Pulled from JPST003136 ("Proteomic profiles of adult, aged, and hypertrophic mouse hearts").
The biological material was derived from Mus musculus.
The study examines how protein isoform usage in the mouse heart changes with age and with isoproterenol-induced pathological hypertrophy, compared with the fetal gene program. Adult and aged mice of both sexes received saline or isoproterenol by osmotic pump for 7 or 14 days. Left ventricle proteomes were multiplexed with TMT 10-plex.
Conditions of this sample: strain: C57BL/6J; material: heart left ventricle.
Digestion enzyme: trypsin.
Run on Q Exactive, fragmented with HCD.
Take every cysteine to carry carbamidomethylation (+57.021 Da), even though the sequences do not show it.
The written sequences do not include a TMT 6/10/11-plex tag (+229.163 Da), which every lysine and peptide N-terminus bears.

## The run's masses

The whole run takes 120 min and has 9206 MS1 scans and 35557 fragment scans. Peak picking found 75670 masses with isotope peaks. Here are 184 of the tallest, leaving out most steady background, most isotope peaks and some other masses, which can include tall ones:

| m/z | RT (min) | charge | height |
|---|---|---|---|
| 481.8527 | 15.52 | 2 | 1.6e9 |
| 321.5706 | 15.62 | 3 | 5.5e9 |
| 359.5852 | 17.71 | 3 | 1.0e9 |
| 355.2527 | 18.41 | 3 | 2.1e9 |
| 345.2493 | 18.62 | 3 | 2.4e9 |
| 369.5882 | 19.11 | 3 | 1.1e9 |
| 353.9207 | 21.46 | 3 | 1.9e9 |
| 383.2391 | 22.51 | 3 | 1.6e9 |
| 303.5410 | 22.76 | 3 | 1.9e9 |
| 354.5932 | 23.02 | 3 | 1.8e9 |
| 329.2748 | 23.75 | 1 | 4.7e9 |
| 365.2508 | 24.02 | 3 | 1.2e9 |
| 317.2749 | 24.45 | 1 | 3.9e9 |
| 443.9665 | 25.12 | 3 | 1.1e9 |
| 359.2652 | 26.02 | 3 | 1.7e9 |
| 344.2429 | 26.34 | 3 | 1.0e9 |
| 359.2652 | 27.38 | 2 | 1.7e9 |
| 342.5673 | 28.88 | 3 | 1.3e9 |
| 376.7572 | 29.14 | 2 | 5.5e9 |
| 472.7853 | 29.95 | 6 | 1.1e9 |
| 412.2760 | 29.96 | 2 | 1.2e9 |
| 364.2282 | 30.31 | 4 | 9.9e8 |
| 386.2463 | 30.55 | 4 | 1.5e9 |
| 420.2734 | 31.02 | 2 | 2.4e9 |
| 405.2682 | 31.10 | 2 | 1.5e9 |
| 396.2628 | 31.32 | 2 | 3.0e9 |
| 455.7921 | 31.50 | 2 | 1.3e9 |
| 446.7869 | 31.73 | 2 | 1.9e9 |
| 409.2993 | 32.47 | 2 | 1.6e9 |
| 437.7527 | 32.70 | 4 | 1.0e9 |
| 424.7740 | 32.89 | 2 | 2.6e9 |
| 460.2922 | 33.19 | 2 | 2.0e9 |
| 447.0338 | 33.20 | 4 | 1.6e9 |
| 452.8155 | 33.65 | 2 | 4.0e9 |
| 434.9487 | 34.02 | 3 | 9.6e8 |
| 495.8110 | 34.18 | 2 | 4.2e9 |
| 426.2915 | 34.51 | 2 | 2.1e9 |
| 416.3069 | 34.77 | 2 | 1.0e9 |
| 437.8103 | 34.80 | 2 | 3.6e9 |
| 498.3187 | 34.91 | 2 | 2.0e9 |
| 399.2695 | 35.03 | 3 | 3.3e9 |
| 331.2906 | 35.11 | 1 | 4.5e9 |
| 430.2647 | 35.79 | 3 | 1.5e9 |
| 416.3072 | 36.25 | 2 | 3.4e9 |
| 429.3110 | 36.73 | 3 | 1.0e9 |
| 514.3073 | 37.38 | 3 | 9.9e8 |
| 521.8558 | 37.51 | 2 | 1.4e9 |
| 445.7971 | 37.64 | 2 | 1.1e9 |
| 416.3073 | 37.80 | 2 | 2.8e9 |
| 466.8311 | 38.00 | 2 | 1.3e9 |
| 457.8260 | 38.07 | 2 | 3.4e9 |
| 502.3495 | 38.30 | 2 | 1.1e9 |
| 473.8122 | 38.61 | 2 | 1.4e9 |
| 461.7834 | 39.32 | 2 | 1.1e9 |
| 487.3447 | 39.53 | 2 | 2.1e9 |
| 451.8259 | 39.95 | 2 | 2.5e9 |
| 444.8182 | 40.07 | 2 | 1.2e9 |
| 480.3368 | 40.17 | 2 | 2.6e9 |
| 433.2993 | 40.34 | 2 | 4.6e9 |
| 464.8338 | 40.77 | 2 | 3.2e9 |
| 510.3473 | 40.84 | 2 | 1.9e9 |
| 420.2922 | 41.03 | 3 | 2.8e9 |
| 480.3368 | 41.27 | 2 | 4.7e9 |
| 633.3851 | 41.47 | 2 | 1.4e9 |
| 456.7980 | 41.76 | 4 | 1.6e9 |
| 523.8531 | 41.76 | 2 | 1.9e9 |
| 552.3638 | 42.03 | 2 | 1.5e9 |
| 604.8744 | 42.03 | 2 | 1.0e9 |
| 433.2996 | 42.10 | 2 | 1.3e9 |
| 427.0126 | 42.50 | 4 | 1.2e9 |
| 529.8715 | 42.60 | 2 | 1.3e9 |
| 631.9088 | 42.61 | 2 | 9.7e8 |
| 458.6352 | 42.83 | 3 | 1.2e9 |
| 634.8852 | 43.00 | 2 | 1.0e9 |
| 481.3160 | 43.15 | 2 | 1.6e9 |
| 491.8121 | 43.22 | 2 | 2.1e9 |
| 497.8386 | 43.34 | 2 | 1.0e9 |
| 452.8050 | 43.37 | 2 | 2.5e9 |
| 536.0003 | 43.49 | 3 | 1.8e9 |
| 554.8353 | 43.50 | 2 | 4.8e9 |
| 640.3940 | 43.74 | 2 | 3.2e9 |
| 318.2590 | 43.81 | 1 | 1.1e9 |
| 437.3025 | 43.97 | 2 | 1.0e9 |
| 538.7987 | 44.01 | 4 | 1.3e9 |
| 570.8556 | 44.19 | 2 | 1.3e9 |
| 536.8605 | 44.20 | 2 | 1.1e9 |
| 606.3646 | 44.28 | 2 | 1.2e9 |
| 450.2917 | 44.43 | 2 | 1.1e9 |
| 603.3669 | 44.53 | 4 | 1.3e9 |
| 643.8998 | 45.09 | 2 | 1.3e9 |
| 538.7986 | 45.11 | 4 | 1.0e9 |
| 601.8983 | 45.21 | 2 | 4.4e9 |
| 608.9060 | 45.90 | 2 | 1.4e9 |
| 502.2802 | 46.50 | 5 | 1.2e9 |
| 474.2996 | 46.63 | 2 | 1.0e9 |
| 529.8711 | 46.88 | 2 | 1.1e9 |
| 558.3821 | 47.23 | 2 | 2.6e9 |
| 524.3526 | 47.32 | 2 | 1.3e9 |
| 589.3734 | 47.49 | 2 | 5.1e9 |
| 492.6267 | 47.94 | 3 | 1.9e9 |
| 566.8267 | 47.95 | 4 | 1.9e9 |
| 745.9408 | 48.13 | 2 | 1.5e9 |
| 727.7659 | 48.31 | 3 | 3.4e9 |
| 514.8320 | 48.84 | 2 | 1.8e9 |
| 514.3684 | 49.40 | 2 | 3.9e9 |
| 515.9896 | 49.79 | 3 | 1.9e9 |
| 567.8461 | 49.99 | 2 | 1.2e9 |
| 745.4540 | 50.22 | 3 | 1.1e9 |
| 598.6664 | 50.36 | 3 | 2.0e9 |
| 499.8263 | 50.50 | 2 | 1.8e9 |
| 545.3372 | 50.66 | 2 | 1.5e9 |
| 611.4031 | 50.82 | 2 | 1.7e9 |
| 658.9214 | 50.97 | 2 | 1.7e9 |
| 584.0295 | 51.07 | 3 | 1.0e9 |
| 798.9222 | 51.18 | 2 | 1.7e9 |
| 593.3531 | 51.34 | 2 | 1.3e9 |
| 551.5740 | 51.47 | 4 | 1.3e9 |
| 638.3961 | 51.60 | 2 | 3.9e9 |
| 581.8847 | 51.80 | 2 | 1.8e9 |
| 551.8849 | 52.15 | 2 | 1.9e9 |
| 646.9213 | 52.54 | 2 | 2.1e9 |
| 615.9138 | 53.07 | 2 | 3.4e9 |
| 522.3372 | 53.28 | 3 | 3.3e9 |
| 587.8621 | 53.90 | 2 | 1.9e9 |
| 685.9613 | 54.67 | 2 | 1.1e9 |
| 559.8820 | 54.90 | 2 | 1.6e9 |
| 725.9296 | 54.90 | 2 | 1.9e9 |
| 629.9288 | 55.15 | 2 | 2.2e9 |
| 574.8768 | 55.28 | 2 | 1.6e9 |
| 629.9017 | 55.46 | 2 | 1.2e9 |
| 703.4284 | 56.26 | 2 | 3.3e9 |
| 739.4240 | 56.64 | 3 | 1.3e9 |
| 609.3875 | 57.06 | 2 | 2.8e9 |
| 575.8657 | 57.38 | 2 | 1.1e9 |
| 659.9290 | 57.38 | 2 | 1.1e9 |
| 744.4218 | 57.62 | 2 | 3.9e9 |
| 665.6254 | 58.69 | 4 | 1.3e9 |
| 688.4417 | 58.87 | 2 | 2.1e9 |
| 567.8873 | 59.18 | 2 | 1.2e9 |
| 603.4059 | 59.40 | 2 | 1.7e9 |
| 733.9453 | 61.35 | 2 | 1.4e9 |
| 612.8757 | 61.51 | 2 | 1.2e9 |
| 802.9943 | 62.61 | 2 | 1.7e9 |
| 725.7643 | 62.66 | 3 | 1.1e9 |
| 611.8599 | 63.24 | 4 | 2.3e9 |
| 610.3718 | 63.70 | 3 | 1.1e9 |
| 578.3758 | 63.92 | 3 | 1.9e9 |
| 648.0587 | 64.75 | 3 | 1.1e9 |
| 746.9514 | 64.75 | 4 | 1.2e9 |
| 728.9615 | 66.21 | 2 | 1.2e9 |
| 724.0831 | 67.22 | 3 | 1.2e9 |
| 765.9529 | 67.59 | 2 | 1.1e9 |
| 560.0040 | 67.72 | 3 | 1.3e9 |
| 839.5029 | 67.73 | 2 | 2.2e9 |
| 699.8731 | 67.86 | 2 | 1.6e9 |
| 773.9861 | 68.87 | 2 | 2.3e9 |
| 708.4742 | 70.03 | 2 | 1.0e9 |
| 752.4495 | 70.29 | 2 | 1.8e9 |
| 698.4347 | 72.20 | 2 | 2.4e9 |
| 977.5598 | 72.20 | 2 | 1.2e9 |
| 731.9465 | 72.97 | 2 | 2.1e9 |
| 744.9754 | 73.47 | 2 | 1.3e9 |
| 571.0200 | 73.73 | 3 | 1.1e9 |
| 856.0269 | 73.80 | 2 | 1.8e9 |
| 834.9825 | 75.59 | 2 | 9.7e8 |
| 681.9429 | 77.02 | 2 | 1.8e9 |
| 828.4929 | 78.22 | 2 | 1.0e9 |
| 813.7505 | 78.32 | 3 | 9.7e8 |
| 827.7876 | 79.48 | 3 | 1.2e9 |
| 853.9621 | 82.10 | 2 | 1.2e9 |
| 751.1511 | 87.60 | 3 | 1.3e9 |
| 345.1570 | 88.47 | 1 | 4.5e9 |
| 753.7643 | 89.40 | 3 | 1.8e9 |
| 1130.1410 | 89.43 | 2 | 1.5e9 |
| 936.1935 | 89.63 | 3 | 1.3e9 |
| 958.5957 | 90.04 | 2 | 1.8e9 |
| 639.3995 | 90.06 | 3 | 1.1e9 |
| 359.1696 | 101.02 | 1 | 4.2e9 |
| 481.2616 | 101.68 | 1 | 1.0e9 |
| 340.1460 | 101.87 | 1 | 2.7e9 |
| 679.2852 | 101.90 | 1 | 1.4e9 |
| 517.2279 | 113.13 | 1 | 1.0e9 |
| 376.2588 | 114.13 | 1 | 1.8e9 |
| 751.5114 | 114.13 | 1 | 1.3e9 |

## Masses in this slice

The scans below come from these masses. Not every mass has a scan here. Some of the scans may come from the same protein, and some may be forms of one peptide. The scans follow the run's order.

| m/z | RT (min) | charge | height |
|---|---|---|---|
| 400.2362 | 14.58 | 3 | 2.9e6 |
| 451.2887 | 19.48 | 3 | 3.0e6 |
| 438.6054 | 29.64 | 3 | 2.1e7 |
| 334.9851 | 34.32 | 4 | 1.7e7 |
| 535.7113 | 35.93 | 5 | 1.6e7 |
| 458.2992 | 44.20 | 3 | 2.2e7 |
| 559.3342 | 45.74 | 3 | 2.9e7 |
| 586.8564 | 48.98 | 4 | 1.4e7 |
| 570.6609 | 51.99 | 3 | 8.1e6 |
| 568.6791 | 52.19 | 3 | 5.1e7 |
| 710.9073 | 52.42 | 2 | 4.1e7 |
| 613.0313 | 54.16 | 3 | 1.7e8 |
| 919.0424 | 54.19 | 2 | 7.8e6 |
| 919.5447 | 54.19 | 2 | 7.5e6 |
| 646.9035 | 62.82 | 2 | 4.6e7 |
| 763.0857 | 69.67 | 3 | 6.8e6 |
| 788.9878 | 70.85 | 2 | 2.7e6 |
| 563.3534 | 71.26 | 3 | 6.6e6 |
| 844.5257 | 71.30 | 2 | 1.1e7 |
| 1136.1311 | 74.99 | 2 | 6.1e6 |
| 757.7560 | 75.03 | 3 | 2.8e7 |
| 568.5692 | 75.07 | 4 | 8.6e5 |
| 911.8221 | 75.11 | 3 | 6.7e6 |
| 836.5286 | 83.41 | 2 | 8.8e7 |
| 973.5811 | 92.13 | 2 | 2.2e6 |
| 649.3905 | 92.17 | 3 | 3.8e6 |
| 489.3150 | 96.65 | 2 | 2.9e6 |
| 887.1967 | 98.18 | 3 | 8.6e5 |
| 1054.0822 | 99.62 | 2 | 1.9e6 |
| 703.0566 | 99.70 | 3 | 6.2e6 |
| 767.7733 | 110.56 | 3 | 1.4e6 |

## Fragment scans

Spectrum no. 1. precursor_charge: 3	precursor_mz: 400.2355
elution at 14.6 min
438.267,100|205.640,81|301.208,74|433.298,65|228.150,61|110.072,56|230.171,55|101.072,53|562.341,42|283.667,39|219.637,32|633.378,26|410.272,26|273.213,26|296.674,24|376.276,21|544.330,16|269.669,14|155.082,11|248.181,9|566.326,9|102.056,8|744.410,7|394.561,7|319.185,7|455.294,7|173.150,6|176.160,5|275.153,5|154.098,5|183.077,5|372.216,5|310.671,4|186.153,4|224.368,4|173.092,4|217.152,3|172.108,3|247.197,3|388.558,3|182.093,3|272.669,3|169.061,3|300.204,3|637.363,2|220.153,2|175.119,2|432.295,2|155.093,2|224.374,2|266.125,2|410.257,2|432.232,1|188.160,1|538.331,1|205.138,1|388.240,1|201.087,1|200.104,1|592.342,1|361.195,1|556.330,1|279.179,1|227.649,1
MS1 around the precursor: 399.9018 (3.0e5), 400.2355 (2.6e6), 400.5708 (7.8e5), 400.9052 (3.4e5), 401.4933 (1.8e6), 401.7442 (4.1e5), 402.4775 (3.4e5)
Annotated peaks: 376.276: y1; 433.298: y2; 217.152: y2^2; 562.341: y3; 633.378: y4; 301.208: b1; 438.267: b2; 219.637: b2^2; 566.326: b3; 283.667: b3^2; 637.363: b4; 319.185: b4^2; 544.330: y3-H2O; 272.669: y3-H2O^2; 744.410: y5-NH3; 372.216: y5-H2O^2; 275.153: b3-NH3^2; 310.671: b4-NH3^2; 273.213: a1; 410.272: a2; 538.331: a3; 394.561: prec-NH3^3; 172.108: internal QA-CO; 173.092: internal AE-CO; 183.077: internal AE-H2O; 200.104: internal QA; 201.087: internal AE; 266.125: internal HQ; 101.072: Imm-Q; 102.056: Imm-E; 110.072: Imm-H; 230.171: cleaved tag
Top candidate: AHQAEGK, 99%

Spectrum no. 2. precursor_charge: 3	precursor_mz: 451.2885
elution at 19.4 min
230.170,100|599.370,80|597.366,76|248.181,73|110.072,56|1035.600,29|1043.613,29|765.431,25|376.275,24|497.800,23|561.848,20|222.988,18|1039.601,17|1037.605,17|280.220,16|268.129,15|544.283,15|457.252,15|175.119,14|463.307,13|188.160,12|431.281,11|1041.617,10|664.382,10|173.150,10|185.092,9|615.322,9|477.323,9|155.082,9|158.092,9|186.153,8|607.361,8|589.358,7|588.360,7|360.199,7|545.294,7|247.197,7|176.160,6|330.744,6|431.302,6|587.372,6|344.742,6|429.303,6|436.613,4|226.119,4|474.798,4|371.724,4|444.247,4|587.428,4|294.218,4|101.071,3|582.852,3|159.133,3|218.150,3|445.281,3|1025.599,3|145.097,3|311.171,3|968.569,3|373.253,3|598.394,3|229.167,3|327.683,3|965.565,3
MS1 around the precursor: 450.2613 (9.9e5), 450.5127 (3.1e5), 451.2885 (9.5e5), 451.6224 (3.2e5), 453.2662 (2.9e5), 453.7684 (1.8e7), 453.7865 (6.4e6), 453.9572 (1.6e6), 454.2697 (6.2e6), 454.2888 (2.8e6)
Annotated peaks: 376.275: y1; 463.307: y2; 607.361: y4; 664.382: y5; 765.431: y6; 587.428: b1; 294.218: b1^2; 344.742: b2^2; 373.253: b3^2; 445.281: b5^2; 230.170: cleaved tag
Top candidate: KTGGSSK, 90%

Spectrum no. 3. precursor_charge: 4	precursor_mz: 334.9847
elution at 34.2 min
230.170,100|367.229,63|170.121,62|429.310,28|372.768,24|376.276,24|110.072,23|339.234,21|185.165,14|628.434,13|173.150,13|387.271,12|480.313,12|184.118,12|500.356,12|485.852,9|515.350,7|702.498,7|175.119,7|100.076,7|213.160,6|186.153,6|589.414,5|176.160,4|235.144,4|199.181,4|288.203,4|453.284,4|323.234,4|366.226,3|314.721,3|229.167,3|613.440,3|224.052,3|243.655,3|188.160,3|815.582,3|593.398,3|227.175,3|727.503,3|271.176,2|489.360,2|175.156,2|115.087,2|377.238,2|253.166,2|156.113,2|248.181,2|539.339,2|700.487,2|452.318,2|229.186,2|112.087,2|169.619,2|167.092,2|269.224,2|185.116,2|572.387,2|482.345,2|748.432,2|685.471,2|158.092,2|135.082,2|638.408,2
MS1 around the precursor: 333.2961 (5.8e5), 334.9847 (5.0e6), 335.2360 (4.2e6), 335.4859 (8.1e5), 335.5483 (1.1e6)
Annotated peaks: 376.276: y1; 323.234: y3^2; 372.768: y4^2; 429.310: y5^2; 485.852: y6^2; 367.229: b1; 184.118: b1^2; 480.313: b2; 593.398: b3; 515.350: y2-NH3; 628.434: y3-NH3; 314.721: y3-NH3^2; 727.503: y4-NH3; 339.234: a1; 452.318: a2; 185.165: internal LV-CO; 199.181: internal LL-CO; 213.160: internal LV; 227.175: internal LL; 482.345: internal LVLR; 110.072: Imm-H; 112.087: Imm-R-NH3; 230.170: cleaved tag
Top candidate: HLLVLRK, 65%; or HLIVLRK, 30%
I/L variants: identical fragment masses.

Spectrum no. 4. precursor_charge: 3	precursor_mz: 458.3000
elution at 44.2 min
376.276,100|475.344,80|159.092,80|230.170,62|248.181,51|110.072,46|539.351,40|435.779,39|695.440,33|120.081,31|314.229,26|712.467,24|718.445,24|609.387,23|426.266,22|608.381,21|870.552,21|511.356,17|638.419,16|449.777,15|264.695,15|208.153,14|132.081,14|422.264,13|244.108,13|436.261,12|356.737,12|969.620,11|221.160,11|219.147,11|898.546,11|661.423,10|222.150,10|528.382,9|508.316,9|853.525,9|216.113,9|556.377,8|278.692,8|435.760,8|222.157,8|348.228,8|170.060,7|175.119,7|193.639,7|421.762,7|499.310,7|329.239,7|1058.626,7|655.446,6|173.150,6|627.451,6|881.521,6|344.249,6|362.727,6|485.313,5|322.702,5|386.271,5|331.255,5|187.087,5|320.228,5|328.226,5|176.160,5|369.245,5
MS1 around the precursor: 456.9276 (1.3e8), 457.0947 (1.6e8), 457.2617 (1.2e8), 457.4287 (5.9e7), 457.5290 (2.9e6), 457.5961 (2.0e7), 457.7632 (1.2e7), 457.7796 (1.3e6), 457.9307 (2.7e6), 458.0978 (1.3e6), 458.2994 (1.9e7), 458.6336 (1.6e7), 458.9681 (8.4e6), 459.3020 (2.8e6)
Annotated peaks: 376.276: y1; 475.344: y2; 661.423: y3; 718.445: y4; 386.271: b1; 193.639: b1^2; 222.150: b2^2; 556.377: b3; 278.692: b3^2; 655.446: b4; 328.226: b4^2; 712.467: b5; 356.737: b5^2; 898.546: b6; 449.777: b6^2; 499.310: b7^2; 322.702: y3-NH3^2; 426.266: b2-NH3; 539.351: b3-NH3; 638.419: b4-NH3; 695.440: b5-NH3; 881.521: b6-NH3; 528.382: a3; 627.451: a4; 870.552: a6; 216.113: internal GW-CO; 244.108: internal GW; 159.092: Imm-W; 230.170: cleaved tag
Top candidate: RGLVGWVK, 99%

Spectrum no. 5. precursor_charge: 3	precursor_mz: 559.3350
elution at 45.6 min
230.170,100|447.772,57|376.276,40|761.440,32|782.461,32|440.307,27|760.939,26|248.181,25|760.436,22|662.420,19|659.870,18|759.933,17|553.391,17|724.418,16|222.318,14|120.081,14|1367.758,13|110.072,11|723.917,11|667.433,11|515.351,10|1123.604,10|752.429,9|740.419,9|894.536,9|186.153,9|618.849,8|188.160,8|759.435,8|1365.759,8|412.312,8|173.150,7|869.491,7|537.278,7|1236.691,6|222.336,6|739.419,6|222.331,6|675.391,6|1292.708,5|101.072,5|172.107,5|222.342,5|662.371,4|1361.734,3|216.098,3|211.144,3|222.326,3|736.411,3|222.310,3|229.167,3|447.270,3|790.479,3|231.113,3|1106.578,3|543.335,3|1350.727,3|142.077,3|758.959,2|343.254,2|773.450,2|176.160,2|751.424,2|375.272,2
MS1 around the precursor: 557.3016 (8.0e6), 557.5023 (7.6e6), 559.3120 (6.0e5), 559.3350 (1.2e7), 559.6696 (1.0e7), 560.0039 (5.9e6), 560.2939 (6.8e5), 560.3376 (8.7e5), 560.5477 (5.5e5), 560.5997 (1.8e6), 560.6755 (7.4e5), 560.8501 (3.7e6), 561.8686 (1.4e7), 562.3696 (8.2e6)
Annotated peaks: 376.276: y1; 894.536: y5; 447.772: y5^2; 1123.604: y7; 1236.691: y8; 618.849: y8^2; 675.391: y9^2; 440.307: b2; 553.391: b3; 667.433: b4; 782.461: b5; 869.491: b6; 515.351: y2-NH3; 662.420: y3-NH3; 790.479: y4-NH3; 1106.578: y7-NH3; 412.312: a2; 101.072: Imm-Q; 120.081: Imm-F; 230.170: cleaved tag
Top candidate: PLLNDSQFRK, 99%

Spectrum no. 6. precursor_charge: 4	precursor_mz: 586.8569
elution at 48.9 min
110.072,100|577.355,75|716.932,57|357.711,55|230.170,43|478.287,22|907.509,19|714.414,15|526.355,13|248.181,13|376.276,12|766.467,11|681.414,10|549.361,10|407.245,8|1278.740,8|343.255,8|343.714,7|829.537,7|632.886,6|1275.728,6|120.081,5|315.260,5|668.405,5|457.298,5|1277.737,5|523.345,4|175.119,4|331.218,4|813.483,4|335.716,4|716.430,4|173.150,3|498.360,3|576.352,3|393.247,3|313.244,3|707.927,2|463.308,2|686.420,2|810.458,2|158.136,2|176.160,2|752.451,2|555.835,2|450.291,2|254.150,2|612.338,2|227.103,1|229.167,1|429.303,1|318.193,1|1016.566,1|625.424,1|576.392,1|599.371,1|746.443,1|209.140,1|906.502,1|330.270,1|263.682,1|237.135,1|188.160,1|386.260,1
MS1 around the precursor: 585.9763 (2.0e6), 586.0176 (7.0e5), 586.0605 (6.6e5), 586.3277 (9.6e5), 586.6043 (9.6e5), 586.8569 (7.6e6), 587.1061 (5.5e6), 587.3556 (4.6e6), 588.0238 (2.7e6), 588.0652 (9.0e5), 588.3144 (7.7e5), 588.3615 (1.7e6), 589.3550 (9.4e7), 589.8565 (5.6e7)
Annotated peaks: 376.276: y1; 523.345: y2; 681.414: y4; 810.458: y5; 907.509: y6; 632.886: y7^2; 668.405: y8^2; 716.932: y9^2; 766.467: y10^2; 331.218: b1; 478.287: b2; 577.355: b3; 714.414: b4; 357.711: b4^2; 813.483: b5; 407.245: b5^2; 707.927: y9-H2O^2; 450.291: a2; 549.361: a3; 686.420: a4; 209.140: internal VH-CO; 227.103: internal PE; 237.135: internal VH; 429.303: internal AK; 526.355: internal PAK; 625.424: internal VPAK; 752.451: internal PAKPE; 110.072: Imm-H; 120.081: Imm-F; 230.170: cleaved tag
Top candidate: TFVHVVPAKPEGTFK, 99%

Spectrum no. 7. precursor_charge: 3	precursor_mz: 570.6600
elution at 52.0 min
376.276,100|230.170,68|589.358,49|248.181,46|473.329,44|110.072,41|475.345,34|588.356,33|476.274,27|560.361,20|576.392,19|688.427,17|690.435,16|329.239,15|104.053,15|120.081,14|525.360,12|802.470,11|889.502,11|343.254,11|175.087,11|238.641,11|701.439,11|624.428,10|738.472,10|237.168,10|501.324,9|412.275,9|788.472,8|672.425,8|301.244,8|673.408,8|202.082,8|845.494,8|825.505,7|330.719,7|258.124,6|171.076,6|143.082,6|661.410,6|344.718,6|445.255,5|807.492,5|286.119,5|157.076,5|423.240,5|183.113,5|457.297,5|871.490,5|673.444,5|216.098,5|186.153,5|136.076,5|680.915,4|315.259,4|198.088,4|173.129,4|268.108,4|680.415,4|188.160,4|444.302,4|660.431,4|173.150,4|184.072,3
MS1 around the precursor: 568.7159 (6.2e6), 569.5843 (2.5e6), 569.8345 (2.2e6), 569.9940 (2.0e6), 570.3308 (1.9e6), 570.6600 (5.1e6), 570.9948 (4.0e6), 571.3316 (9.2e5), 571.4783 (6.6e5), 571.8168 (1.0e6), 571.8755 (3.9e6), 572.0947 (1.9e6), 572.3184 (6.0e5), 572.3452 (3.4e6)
Annotated peaks: 376.276: y1; 475.345: y2; 576.392: y3; 690.435: y4; 329.239: b1; 476.274: b2; 589.358: b3; 688.427: b4; 802.470: b5; 889.502: b6; 672.425: y4-H2O; 673.408: y4-NH3; 412.275: b2-CH4SO; 525.360: b3-CH4SO; 624.428: b4-CH4SO; 738.472: b5-CH4SO; 825.505: b6-CH4SO; 871.490: b6-H2O; 301.244: a1; 660.431: a4; 104.053: Imm-M; 230.170: cleaved tag
Top candidate: VM(ox)LVNSMNTVK, 99%

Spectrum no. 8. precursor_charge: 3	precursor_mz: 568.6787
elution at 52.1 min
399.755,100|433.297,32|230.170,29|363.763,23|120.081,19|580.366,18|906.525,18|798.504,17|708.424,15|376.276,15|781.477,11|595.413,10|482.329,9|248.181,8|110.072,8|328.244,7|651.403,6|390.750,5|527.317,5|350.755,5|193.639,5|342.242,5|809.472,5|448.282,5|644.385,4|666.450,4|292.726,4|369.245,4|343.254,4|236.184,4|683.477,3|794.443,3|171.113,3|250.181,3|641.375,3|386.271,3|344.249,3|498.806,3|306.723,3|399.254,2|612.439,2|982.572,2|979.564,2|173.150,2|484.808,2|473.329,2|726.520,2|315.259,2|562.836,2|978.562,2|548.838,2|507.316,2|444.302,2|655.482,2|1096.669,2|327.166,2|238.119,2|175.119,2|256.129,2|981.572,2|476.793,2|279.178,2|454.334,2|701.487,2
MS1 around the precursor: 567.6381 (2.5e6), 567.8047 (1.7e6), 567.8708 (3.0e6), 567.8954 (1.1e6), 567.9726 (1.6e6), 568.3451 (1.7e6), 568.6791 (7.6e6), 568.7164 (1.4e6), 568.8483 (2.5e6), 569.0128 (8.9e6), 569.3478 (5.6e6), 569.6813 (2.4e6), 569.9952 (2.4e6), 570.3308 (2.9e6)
Annotated peaks: 376.276: y1; 433.297: y2; 580.366: y3; 651.403: y4; 708.424: y5; 809.472: y6; 906.525: y7; 386.271: b1; 193.639: b1^2; 250.181: b2^2; 612.439: b3; 306.723: b3^2; 683.477: b4; 342.242: b4^2; 798.504: b5; 399.755: b5^2; 448.282: b6^2; 498.806: b7^2; 527.317: b8^2; 562.836: b9^2; 482.329: b2-NH3; 595.413: b3-NH3; 666.450: b4-NH3; 781.477: b5-NH3; 390.750: b5-H2O^2; 655.482: a4; 238.119: internal PTG-H2O; 256.129: internal PTG; 327.166: internal PTGA; 120.081: Imm-F; 230.170: cleaved tag
Top candidate: RLLADPTGAFGK, 99%

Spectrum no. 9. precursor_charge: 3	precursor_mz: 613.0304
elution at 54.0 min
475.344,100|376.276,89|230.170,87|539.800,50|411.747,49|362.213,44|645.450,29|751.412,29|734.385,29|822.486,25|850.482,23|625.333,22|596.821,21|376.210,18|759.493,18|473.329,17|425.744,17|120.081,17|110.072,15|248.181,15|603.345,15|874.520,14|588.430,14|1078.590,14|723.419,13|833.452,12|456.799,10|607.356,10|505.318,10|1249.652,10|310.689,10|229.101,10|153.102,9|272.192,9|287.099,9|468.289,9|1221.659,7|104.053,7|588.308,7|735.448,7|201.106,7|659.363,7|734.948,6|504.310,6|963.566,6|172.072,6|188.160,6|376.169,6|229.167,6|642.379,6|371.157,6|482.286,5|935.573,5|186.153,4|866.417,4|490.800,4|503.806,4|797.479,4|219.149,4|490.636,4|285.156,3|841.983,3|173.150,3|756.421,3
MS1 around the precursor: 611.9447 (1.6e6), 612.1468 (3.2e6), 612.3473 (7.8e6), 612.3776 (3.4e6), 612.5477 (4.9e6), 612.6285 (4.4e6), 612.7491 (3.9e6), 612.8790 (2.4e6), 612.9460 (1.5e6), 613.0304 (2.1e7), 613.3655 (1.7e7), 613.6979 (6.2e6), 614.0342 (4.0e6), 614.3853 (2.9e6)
Annotated peaks: 376.276: y1; 475.344: y2; 588.430: y3; 645.450: y4; 759.493: y5; 874.520: y6; 310.689: b3^2; 751.412: b4; 376.210: b4^2; 850.482: b5; 425.744: b5^2; 963.566: b6; 482.286: b6^2; 1078.590: b7; 539.800: b7^2; 596.821: b8^2; 1249.652: b9; 625.333: b9^2; 603.345: b3-NH3; 734.385: b4-NH3; 833.452: b5-NH3; 588.308: b8-NH3^2; 723.419: a4; 822.486: a5; 935.573: a6; 1221.659: a9; 607.356: prec-NH3^3; 172.072: internal NG; 285.156: internal NGI; 287.099: internal DNG; 104.053: Imm-M; 120.081: Imm-F; 230.170: cleaved tag
Top candidate: RFSMVIDNGIVK, 99%

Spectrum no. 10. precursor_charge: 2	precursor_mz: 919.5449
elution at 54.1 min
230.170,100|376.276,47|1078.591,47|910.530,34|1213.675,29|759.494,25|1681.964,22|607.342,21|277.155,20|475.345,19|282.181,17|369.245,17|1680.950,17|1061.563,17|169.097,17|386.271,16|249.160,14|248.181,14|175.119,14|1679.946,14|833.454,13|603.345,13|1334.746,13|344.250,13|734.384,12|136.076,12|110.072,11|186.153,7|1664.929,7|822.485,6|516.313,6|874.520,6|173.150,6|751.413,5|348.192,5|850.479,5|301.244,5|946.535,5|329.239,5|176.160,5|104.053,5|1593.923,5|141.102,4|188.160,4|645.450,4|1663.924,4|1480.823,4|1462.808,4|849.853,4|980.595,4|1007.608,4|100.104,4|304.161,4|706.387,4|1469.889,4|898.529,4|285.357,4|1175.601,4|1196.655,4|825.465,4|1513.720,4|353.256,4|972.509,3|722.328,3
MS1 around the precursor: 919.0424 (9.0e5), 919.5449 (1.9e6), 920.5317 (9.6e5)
Annotated peaks: 376.276: y1; 475.345: y2; 645.450: y4; 759.494: y5; 874.520: y6; 386.271: b1; 751.413: b4; 850.479: b5; 1078.591: b7; 516.313: b2-NH3; 603.345: b3-NH3; 734.384: b4-NH3; 833.454: b5-NH3; 946.535: b6-NH3; 1061.563: b7-NH3; 1175.601: b8-NH3; 822.485: a5; 910.530: prec-NH3^2; 104.053: Imm-M; 230.170: cleaved tag
Top candidate: RFSMVIDNGIVK selected as M+1, 99%

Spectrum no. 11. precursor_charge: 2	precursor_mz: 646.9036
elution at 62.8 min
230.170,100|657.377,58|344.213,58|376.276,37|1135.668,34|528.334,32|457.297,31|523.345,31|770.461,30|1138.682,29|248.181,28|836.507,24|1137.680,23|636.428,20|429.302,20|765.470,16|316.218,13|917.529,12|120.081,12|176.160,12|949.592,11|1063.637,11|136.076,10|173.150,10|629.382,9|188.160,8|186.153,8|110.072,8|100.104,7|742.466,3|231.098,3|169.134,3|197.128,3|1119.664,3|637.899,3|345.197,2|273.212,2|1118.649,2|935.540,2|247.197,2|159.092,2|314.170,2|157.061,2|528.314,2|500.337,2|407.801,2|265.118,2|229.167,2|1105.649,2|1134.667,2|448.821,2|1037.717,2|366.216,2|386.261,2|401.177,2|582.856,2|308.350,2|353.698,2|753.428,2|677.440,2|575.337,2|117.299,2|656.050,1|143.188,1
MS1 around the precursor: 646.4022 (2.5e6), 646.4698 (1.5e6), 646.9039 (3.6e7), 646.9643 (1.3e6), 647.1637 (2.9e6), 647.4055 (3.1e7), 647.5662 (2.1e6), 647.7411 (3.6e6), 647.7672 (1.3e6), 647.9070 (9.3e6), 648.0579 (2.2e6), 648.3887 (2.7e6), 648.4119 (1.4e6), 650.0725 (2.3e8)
Annotated peaks: 376.276: y1; 523.345: y2; 636.428: y3; 765.470: y4; 836.507: y5; 949.592: y6; 344.213: b1; 457.297: b2; 528.334: b3; 657.377: b4; 770.461: b5; 917.529: b6; 753.428: b5-NH3; 316.218: a1; 429.302: a2; 500.337: a3; 629.382: a4; 742.466: a5; 637.899: prec-H2O^2; 314.170: internal LAE; 120.081: Imm-F; 230.170: cleaved tag
Top candidate: NLAELFK, 99%

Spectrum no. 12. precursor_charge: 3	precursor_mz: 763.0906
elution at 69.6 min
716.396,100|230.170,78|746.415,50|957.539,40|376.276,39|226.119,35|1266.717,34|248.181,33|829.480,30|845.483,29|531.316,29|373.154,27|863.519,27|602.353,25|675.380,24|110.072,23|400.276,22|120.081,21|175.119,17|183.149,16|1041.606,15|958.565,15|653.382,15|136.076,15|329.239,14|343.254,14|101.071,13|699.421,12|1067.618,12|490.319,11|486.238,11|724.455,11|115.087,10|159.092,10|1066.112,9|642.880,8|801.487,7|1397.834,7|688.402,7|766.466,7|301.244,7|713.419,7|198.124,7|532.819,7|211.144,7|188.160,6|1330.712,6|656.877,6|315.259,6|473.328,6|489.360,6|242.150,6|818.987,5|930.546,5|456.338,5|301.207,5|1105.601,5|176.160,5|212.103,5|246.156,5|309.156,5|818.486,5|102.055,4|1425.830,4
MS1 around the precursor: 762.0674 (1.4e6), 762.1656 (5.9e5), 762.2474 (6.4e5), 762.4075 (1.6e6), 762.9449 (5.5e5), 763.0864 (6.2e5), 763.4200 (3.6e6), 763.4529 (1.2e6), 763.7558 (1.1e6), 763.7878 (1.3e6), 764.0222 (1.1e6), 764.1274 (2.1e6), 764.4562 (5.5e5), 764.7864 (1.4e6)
Annotated peaks: 175.119: y1; 246.156: y2; 675.380: y7; 746.415: y8; 845.483: y9; 958.565: y10; 1105.601: y11; 1330.712: y13; 329.239: b1; 400.276: b2; 531.316: b3; 602.353: b4; 716.396: b5; 829.480: b6; 957.539: b7; 1041.606: y11-CH4SO; 1266.717: y13-CH4SO; 301.244: a1; 688.402: a5; 801.487: a6; 373.154: internal PQM(ox); 486.238: internal PQM(ox)L; 101.071: Imm-Q; 230.170: cleaved tag
Top candidate: VAMANIQPQM(ox)LVAGATSIAR, 99%
Probable co-eluting peptide: LLERPPEFTLPLYNK (3+), giving 376.276: y1; 456.338: b2; 490.319: y2; 653.382: y3; 766.466: y4; 863.519: y5; 1425.830: b10

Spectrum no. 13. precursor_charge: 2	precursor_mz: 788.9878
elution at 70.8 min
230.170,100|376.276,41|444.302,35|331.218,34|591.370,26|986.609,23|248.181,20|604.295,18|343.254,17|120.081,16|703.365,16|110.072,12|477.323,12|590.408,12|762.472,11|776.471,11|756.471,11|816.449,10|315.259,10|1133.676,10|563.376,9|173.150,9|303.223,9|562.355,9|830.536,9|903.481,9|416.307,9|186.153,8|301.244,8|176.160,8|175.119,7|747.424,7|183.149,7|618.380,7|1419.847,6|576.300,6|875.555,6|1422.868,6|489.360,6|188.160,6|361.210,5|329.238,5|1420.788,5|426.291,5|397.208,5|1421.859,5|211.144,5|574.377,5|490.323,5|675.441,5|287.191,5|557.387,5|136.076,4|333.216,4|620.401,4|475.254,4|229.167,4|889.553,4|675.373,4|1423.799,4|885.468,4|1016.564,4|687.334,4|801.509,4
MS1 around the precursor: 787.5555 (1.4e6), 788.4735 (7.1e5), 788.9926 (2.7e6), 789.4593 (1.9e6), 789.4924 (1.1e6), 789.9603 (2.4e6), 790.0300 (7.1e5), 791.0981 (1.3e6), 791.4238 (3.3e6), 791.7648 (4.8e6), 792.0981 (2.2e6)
Annotated peaks: 376.276: y1; 477.323: y2; 590.408: y3; 776.471: y5; 889.553: y6; 986.609: y7; 1133.676: y8; 331.218: b1; 444.302: b2; 591.370: b3; 801.509: b5; 426.291: b2-H2O; 303.223: a1; 416.307: a2; 563.376: a3; 397.208: internal PLGE; 120.081: Imm-F; 230.170: cleaved tag
Top candidate: TIFPLGELTK, 99%
Probable co-eluting peptide: MNEVISLWK (2+), giving 475.254: b2; 562.355: y2; 604.295: b3; 675.441: y3; 703.365: b4; 762.472: y4; 816.449: b5; 875.555: y5; 903.481: b6; 1016.564: b7

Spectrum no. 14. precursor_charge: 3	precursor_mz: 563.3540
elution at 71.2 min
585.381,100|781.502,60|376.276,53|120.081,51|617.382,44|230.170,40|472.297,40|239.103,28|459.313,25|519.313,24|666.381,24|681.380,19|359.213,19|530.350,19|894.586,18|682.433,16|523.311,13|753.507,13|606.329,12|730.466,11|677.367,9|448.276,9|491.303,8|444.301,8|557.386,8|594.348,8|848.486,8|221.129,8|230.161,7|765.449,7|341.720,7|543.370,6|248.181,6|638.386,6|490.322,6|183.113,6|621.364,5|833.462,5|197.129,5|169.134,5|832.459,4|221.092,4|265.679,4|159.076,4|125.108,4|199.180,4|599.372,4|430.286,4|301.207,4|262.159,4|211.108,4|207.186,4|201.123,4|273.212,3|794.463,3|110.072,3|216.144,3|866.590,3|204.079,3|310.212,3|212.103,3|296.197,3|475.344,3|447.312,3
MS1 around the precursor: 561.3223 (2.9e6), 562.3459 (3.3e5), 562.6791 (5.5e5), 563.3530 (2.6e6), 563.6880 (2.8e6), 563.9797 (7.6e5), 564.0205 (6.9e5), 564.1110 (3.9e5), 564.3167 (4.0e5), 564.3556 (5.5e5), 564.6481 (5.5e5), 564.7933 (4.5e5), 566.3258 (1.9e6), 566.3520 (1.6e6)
Annotated peaks: 376.276: y1; 523.311: y2; 262.159: y2^2; 594.348: y3; 681.380: y4; 794.463: y5; 359.213: b1; 472.297: b2; 585.381: b3; 682.433: b4; 781.502: b5; 894.586: b6; 459.313: y2-CH4SO; 230.161: y2-CH4SO^2; 530.350: y3-CH4SO; 617.382: y4-CH4SO; 730.466: y5-CH4SO; 444.301: a2; 557.386: a3; 753.507: a5; 866.590: a6; 159.076: internal SA; 169.134: internal PV-CO; 183.113: internal IS-H2O; 197.129: internal PV; 201.123: internal IS; 310.212: internal LPV; 230.170: cleaved tag
Top candidate: ELLPVLISAM(ox)K, 99%

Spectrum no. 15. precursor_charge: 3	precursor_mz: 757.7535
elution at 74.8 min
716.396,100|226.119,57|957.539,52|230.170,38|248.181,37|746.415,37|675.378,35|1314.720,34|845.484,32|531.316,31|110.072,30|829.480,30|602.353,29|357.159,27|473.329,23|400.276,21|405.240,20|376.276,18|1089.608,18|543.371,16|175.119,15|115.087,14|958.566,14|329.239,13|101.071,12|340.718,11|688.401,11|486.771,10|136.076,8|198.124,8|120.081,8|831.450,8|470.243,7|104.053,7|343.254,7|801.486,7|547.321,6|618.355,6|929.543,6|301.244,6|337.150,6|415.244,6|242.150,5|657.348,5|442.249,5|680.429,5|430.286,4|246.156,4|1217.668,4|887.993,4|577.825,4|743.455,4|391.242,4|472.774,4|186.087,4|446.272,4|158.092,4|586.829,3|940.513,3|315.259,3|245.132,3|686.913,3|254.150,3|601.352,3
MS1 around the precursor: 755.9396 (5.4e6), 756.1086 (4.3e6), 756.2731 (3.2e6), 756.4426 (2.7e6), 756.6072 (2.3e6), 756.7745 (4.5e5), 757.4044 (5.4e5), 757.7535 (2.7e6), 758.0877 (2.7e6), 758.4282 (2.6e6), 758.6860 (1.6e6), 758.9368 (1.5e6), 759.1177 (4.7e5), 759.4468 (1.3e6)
Compared with scan 12, the neutral mass is about 16.01 Da lighter. The peaks in common include that scan's b6, b7, y1, y2, y7, y8, y9 and y10. Shifted by that mass: scan 12's y11 to 1089.608, y13 to 1314.720.
Annotated peaks: 175.119: y1; 246.156: y2; 446.272: y4; 547.321: y5; 618.355: y6; 675.378: y7; 746.415: y8; 845.484: y9; 958.566: y10; 1089.608: y11; 1217.668: y12; 1314.720: y13; 329.239: b1; 400.276: b2; 531.316: b3; 602.353: b4; 716.396: b5; 829.480: b6; 957.539: b7; 158.092: y1-NH3; 940.513: b7-NH3; 301.244: a1; 688.401: a5; 801.486: a6; 929.543: a7; 186.087: internal AN; 198.124: internal QP-CO; 226.119: internal QP; 242.150: internal IQ; 245.132: internal ML; 357.159: internal PQM; 470.243: internal PQML; 101.071: Imm-Q; 104.053: Imm-M; 230.170: cleaved tag
Top candidate: VAMANIQPQMLVAGATSIAR, 99%

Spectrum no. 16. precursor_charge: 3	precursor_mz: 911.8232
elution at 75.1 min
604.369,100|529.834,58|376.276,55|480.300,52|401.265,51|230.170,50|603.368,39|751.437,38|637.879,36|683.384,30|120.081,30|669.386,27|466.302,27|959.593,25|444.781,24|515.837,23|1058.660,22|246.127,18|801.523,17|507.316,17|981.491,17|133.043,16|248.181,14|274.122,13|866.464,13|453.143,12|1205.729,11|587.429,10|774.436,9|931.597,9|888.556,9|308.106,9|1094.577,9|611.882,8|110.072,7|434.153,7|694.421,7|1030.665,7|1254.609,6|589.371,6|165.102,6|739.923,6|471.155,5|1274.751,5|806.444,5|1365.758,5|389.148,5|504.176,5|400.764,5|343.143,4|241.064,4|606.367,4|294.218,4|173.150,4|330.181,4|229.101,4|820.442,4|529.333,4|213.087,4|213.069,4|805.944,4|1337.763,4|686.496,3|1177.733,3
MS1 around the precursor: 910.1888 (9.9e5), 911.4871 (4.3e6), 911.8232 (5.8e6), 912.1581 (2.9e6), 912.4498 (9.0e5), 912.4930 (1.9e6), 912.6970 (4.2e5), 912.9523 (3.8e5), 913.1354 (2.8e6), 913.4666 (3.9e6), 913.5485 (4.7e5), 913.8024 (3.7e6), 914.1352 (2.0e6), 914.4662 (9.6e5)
Annotated peaks: 376.276: y1; 507.316: y2; 604.369: y3; 751.437: y4; 866.464: y5; 981.491: y6; 1094.577: y7; 1254.609: y8; 587.429: b1; 294.218: b1^2; 686.496: b2; 801.523: b3; 401.265: b3^2; 888.556: b4; 444.781: b4^2; 959.593: b5; 480.300: b5^2; 1058.660: b6; 529.834: b6^2; 1205.729: b7; 603.368: b7^2; 1365.758: b8; 683.384: b8^2; 739.923: b9^2; 931.597: a5; 1030.665: a6; 1177.733: a7; 1337.763: a8; 229.101: internal PM; 246.127: internal CL-CO; 274.122: internal CL; 308.106: internal FC; 389.148: internal CLD; 434.153: internal CLC; 504.176: internal CLDD; 120.081: Imm-F; 133.043: Imm-C(cam); 230.170: cleaved tag
Top candidate: KVDSAVFCLCLDDFPMK selected as M+1, 99%

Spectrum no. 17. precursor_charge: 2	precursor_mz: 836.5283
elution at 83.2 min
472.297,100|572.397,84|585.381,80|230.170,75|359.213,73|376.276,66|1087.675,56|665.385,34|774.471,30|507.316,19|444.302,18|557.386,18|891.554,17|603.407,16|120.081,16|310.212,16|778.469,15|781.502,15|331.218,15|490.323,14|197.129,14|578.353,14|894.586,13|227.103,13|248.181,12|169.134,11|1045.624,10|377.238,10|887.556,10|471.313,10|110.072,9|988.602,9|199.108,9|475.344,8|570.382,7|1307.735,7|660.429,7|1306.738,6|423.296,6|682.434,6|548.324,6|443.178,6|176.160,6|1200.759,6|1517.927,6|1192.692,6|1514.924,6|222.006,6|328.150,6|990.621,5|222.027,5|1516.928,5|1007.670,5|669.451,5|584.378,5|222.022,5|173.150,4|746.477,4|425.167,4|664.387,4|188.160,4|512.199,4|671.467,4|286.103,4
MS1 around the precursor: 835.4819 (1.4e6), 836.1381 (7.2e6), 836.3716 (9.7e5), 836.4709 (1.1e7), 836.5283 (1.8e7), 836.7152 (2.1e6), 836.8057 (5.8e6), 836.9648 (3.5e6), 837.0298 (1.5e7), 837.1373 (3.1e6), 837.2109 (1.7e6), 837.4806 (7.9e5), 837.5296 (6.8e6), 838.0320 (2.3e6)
Relative to scan 14, the neutral mass is about 16.00 Da lighter. Shared peaks include scan 14's b1, b2, b3, b4, b5, b6 and y1. Moved by the same mass: that scan's y2 to 507.316, y3 to 578.353, y4 to 665.385, y5 to 778.469.
Annotated peaks: 376.276: y1; 507.316: y2; 578.353: y3; 665.385: y4; 778.469: y5; 891.554: y6; 990.621: y7; 1087.675: y8; 1200.759: y9; 359.213: b1; 472.297: b2; 585.381: b3; 682.434: b4; 781.502: b5; 894.586: b6; 1007.670: b7; 331.218: a1; 444.302: a2; 557.386: a3; 169.134: internal PV-CO; 197.129: internal PV; 310.212: internal LPV; 423.296: internal LLPV; 230.170: cleaved tag
Top candidate: ELLPVLISAMK, 99%

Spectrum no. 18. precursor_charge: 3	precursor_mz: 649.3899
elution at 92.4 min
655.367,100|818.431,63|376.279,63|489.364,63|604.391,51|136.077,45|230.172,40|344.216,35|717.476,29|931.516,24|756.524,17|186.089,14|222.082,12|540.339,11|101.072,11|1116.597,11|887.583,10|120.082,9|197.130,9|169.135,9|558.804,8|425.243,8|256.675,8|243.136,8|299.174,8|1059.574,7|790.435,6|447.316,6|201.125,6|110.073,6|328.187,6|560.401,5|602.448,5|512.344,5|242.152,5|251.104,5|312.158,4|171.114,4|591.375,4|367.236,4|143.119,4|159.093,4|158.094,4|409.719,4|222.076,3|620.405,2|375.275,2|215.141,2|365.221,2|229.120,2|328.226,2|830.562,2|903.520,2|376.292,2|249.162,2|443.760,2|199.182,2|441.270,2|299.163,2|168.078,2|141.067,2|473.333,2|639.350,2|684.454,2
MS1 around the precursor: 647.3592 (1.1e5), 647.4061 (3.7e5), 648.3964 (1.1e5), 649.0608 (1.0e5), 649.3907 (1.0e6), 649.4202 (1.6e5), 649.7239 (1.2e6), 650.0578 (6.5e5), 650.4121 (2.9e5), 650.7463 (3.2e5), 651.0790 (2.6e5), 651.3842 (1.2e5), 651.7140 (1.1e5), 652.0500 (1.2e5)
Annotated peaks: 376.279: y1; 489.364: y2; 604.391: y3; 717.476: y4; 830.562: y5; 887.583: y6; 344.216: b1; 441.270: b2; 540.339: b3; 655.367: b4; 818.431: b5; 931.516: b6; 1059.574: b7; 1116.597: b8; 512.344: a3; 790.435: a5; 903.520: a6; 143.119: internal GL-CO; 158.094: internal QG-CO; 169.135: internal PV-CO; 171.114: internal GL; 186.089: internal QG; 197.130: internal PV; 201.125: internal LD-CO; 229.120: internal LD; 242.152: internal IQ; 299.174: internal IQG; 312.158: internal PVD; 101.072: Imm-Q; 136.077: Imm-Y; 230.172: cleaved tag
Top candidate: NPVDYIQGLLDLK, 90%

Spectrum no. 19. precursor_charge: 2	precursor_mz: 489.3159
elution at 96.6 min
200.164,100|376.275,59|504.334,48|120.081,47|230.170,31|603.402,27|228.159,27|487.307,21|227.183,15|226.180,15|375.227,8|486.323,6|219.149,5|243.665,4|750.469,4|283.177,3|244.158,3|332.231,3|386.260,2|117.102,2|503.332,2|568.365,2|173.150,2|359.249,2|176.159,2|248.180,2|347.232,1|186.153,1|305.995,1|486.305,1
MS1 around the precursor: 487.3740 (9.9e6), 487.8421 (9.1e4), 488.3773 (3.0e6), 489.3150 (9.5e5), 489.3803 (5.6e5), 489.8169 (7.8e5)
Annotated peaks: none
Top candidate: unknown

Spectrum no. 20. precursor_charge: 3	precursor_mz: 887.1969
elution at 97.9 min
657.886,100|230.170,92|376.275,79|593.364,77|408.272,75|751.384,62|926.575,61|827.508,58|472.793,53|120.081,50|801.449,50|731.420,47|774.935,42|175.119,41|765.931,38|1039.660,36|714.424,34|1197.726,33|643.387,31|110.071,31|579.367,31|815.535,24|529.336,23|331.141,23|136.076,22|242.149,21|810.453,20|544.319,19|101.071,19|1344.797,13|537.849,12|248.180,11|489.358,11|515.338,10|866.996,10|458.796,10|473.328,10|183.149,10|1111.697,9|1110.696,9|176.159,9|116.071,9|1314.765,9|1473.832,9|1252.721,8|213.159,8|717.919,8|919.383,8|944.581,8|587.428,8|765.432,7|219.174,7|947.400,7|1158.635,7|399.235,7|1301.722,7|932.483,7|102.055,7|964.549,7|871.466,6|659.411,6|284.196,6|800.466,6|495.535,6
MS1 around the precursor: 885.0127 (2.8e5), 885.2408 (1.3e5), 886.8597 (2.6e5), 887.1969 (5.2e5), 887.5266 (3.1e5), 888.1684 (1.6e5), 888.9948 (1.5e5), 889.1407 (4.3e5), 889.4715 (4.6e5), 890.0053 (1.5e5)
Annotated peaks: 175.119: y1; 544.319: y5; 643.387: y6; 714.424: y7; 827.508: y8; 926.575: y9; 1039.660: y10; 1110.696: y11; 1197.726: y12; 1344.797: y13; 1473.832: y14; 801.449: y15^2; 587.428: b1; 815.535: b3; 408.272: b3^2; 944.581: b4; 472.793: b4^2; 529.336: b5^2; 593.364: b6^2; 1314.765: b7; 657.886: b7^2; 731.420: b8^2; 774.935: b9^2; 810.453: b10^2; 866.996: b11^2; 399.235: y3-NH3; 765.931: b9-H2O^2; 213.159: internal IV; 242.149: internal LQ; 284.196: internal AIV; 101.071: Imm-Q; 102.055: Imm-E; 120.081: Imm-F; 230.170: cleaved tag; 1111.697: y11 isotope
Top candidate: KLDELQEFSAIVLAVAGLQR selected as M+1, 99%

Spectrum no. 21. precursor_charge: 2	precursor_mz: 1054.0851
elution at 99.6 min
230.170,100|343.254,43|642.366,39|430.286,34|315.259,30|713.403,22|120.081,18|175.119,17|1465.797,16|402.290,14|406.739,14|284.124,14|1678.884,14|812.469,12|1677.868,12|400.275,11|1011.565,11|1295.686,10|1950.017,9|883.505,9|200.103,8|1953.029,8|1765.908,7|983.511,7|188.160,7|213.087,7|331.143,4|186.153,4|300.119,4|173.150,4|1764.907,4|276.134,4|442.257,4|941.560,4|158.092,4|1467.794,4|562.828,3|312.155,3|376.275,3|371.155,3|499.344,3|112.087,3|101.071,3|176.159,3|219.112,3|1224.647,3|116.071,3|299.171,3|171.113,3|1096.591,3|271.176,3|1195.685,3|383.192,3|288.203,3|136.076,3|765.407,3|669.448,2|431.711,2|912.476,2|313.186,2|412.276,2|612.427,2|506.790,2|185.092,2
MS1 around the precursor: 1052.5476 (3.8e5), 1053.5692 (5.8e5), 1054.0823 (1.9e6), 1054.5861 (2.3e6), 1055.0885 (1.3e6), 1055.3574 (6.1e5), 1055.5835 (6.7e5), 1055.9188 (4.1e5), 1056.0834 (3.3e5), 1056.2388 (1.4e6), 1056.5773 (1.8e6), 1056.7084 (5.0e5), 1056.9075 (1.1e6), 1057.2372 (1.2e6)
Annotated peaks: 175.119: y1; 288.203: y2; 765.407: y6; 912.476: y7; 983.511: y8; 1096.591: y9; 1224.647: y10; 1295.686: y11; 1465.797: y13; 1677.868: y15; 1764.907: y16; 343.254: b1; 430.286: b2; 642.366: b4; 713.403: b5; 812.469: b6; 883.505: b7; 1011.565: b8; 1195.685: b10; 158.092: y1-NH3; 271.176: y2-NH3; 412.276: b2-H2O; 315.259: a1; 402.290: a2; 499.344: a3; 171.113: internal AV; 185.092: internal SP; 200.103: internal AQ; 213.087: internal PD; 219.112: internal AF; 276.134: internal FQ; 284.124: internal PDA; 299.171: internal VAQ; 300.119: internal SPD; 313.186: internal AQL; 331.143: internal QMA; 371.155: internal SPDA; 383.192: internal PDAV; 101.071: Imm-Q; 112.087: Imm-R-NH3; 120.081: Imm-F; 230.170: cleaved tag; 1678.884: y15 isotope; 1765.908: y16 isotope
Top candidate: LSPDAVAQLAFQMAFLR, 99%

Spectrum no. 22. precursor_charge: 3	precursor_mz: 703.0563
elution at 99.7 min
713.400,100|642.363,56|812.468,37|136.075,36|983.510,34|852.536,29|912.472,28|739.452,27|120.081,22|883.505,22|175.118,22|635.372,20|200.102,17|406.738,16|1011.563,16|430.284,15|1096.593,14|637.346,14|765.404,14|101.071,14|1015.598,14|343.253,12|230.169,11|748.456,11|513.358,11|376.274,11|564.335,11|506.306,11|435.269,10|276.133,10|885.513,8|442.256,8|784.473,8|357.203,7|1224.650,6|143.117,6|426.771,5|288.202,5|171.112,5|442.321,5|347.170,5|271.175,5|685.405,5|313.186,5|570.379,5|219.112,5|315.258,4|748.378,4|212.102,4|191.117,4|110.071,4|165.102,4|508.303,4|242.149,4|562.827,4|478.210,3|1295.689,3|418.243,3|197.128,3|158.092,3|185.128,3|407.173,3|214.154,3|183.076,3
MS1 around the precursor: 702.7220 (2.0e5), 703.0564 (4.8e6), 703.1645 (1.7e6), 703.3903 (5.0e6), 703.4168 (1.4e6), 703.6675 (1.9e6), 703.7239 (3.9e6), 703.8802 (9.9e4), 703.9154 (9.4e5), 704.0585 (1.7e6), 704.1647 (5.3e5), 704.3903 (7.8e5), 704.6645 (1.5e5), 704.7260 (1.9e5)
The same neutral mass as scan 21, at another charge and at about the same time. The peaks in common include that scan's y1, y2, y6, y7, y8, y9, y10 and y11.
Annotated peaks: 175.118: y1; 288.202: y2; 435.269: y3; 506.306: y4; 637.346: y5; 765.404: y6; 912.472: y7; 983.510: y8; 1096.593: y9; 1224.650: y10; 1295.689: y11; 343.253: b1; 430.284: b2; 642.363: b4; 713.400: b5; 812.468: b6; 883.505: b7; 1011.563: b8; 158.092: y1-NH3; 271.175: y2-NH3; 418.243: y3-NH3; 748.378: y6-NH3; 315.258: a1; 685.405: a5; 784.473: a6; 143.117: internal AV-CO; 171.112: internal AV; 185.128: internal LA; 191.117: internal AF-CO; 200.102: internal AQ; 214.154: internal QL-CO; 219.112: internal AF; 242.149: internal QL; 276.133: internal FQ; 313.186: internal AQL; 347.170: internal AFQ; 407.173: internal FQM; 478.210: internal AFQM; 101.071: Imm-Q; 120.081: Imm-F; 230.169: cleaved tag
Top candidate: LSPDAVAQLAFQMAFLR, 99%

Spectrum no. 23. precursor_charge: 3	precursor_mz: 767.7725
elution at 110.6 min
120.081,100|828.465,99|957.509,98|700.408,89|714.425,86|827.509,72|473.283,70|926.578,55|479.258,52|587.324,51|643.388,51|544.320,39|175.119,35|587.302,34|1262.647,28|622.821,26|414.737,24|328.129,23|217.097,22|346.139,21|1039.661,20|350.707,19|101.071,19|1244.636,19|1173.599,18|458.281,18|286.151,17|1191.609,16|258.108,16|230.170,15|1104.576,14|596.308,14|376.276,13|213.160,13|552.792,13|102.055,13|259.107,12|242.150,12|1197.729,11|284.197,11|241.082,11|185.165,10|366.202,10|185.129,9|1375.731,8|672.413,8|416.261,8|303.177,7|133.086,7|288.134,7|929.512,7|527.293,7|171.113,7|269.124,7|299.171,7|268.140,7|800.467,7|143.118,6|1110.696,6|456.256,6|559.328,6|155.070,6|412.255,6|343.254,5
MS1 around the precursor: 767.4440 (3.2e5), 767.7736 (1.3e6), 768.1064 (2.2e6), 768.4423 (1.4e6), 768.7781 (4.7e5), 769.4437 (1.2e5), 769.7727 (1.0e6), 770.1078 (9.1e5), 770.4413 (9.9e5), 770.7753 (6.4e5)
Annotated peaks: 175.119: y1; 303.177: y2; 416.261: y3; 473.283: y4; 544.320: y5; 643.388: y6; 714.425: y7; 827.509: y8; 926.578: y9; 1039.661: y10; 1110.696: y11; 1197.729: y12; 343.254: b1; 458.281: b2; 587.324: b3; 700.408: b4; 828.465: b5; 957.509: b6; 1104.576: b7; 1191.609: b8; 1262.647: b9; 1375.731: b10; 286.151: y2-NH3; 456.256: y4-NH3; 527.293: y5-NH3; 1173.599: b8-H2O; 1244.636: b9-H2O; 559.328: a3; 672.413: a4; 800.467: a5; 929.512: a6; 143.118: internal AV-CO; 171.113: internal AV; 185.129: internal AI; 185.165: internal IV-CO; 213.160: internal IV; 242.150: internal LQ; 258.108: internal QE; 284.197: internal AIV; 299.171: internal GLQ; 101.071: Imm-Q; 102.055: Imm-E; 120.081: Imm-F; 230.170: cleaved tag
Top candidate: LDELQEFSAIVLAVAGLQR, 99%

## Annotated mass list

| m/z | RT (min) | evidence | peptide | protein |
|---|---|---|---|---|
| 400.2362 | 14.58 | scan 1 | AHQAEGK | Prdx5 |
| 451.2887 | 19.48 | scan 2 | KTGGSSK | Mrpl27 (or a close relative) |
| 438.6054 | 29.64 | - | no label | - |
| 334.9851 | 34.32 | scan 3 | HLLVLRK (I or L uncertain) | Cpt2 (or a close relative) |
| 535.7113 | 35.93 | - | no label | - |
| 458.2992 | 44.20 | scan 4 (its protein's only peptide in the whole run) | RGLVGWVK | Acyp2 (rests on one peptide) |
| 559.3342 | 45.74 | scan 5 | PLLNDSQFRK | Cpt2 |
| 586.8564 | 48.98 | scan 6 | TFVHVVPAKPEGTFK | Mrpl27 |
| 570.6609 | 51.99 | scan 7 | VM(ox)LVNSMNTVK | Vcl |
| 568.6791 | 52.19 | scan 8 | RLLADPTGAFGK | Prdx5 |
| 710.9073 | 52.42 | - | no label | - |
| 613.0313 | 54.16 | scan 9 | RFSMVIDNGIVK | Prdx5 |
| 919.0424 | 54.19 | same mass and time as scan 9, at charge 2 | RFSMVIDNGIVK | Prdx5 |
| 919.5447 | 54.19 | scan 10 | RFSMVIDNGIVK selected as M+1 | Prdx5 |
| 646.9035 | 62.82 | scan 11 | NLAELFK | Prdx5 |
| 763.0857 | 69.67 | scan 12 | VAMANIQPQM(ox)LVAGATSIAR | Vcl |
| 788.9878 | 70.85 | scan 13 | TIFPLGELTK | Trmu |
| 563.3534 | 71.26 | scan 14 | ELLPVLISAM(ox)K | Vcl |
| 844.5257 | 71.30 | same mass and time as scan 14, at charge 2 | ELLPVLISAM(ox)K | Vcl |
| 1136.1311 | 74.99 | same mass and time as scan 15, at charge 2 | VAMANIQPQMLVAGATSIAR | Vcl |
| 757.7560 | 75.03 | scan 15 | VAMANIQPQMLVAGATSIAR | Vcl |
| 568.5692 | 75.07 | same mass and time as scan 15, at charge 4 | VAMANIQPQMLVAGATSIAR | Vcl |
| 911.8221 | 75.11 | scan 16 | KVDSAVFCLCLDDFPMK selected as M+1 | Cpt2 |
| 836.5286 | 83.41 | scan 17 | ELLPVLISAMK | Vcl |
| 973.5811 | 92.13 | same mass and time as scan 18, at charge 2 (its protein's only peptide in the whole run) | NPVDYIQGLLDLK | Cul3 (rests on one peptide) |
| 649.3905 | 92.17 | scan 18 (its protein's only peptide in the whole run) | NPVDYIQGLLDLK | Cul3 (rests on one peptide) |
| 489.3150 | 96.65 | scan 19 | no label | - |
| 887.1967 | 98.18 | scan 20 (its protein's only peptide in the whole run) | KLDELQEFSAIVLAVAGLQR selected as M+1 | Hmbs (rests on one peptide) |
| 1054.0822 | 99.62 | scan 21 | LSPDAVAQLAFQMAFLR | Cpt2 |
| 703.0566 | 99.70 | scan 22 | LSPDAVAQLAFQMAFLR | Cpt2 |
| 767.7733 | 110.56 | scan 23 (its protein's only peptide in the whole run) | LDELQEFSAIVLAVAGLQR | Hmbs (rests on one peptide) |

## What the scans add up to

- Scans 1, 8, 9, 10 and 11: 4 peptides of Peroxiredoxin-5, mitochondrial (Prdx5, P99029). These scans cover residues 73-79, 136-142, 144-155 and 176-187 of its 210 residues.
- Scans 2 and 6: 2 peptides of Large ribosomal subunit protein bL27m (Mrpl27, Q99N92). These scans cover residues 34-40 and 129-143 of its 148 residues. 1 of the peptides could also come from a close relative.
- Scans 3, 5, 16, 21 and 22: 4 peptides of Carnitine O-palmitoyltransferase 2, mitochondrial (Cpt2, P52825). These scans cover residues 70-79, 242-248, 317-333 and 461-477 of its 658 residues. 1 of the peptides could also come from a close relative.
- Scans 7, 12, 14, 15 and 17: 3 peptides of Vinculin (Vcl, Q64727). These scans cover residues 189-210 and 739-758 of its 1066 residues.
- Scans 20 and 23: 2 peptides of Porphobilinogen deaminase (Hmbs, P22907). These scans cover residues 176-195 of its 361 residues.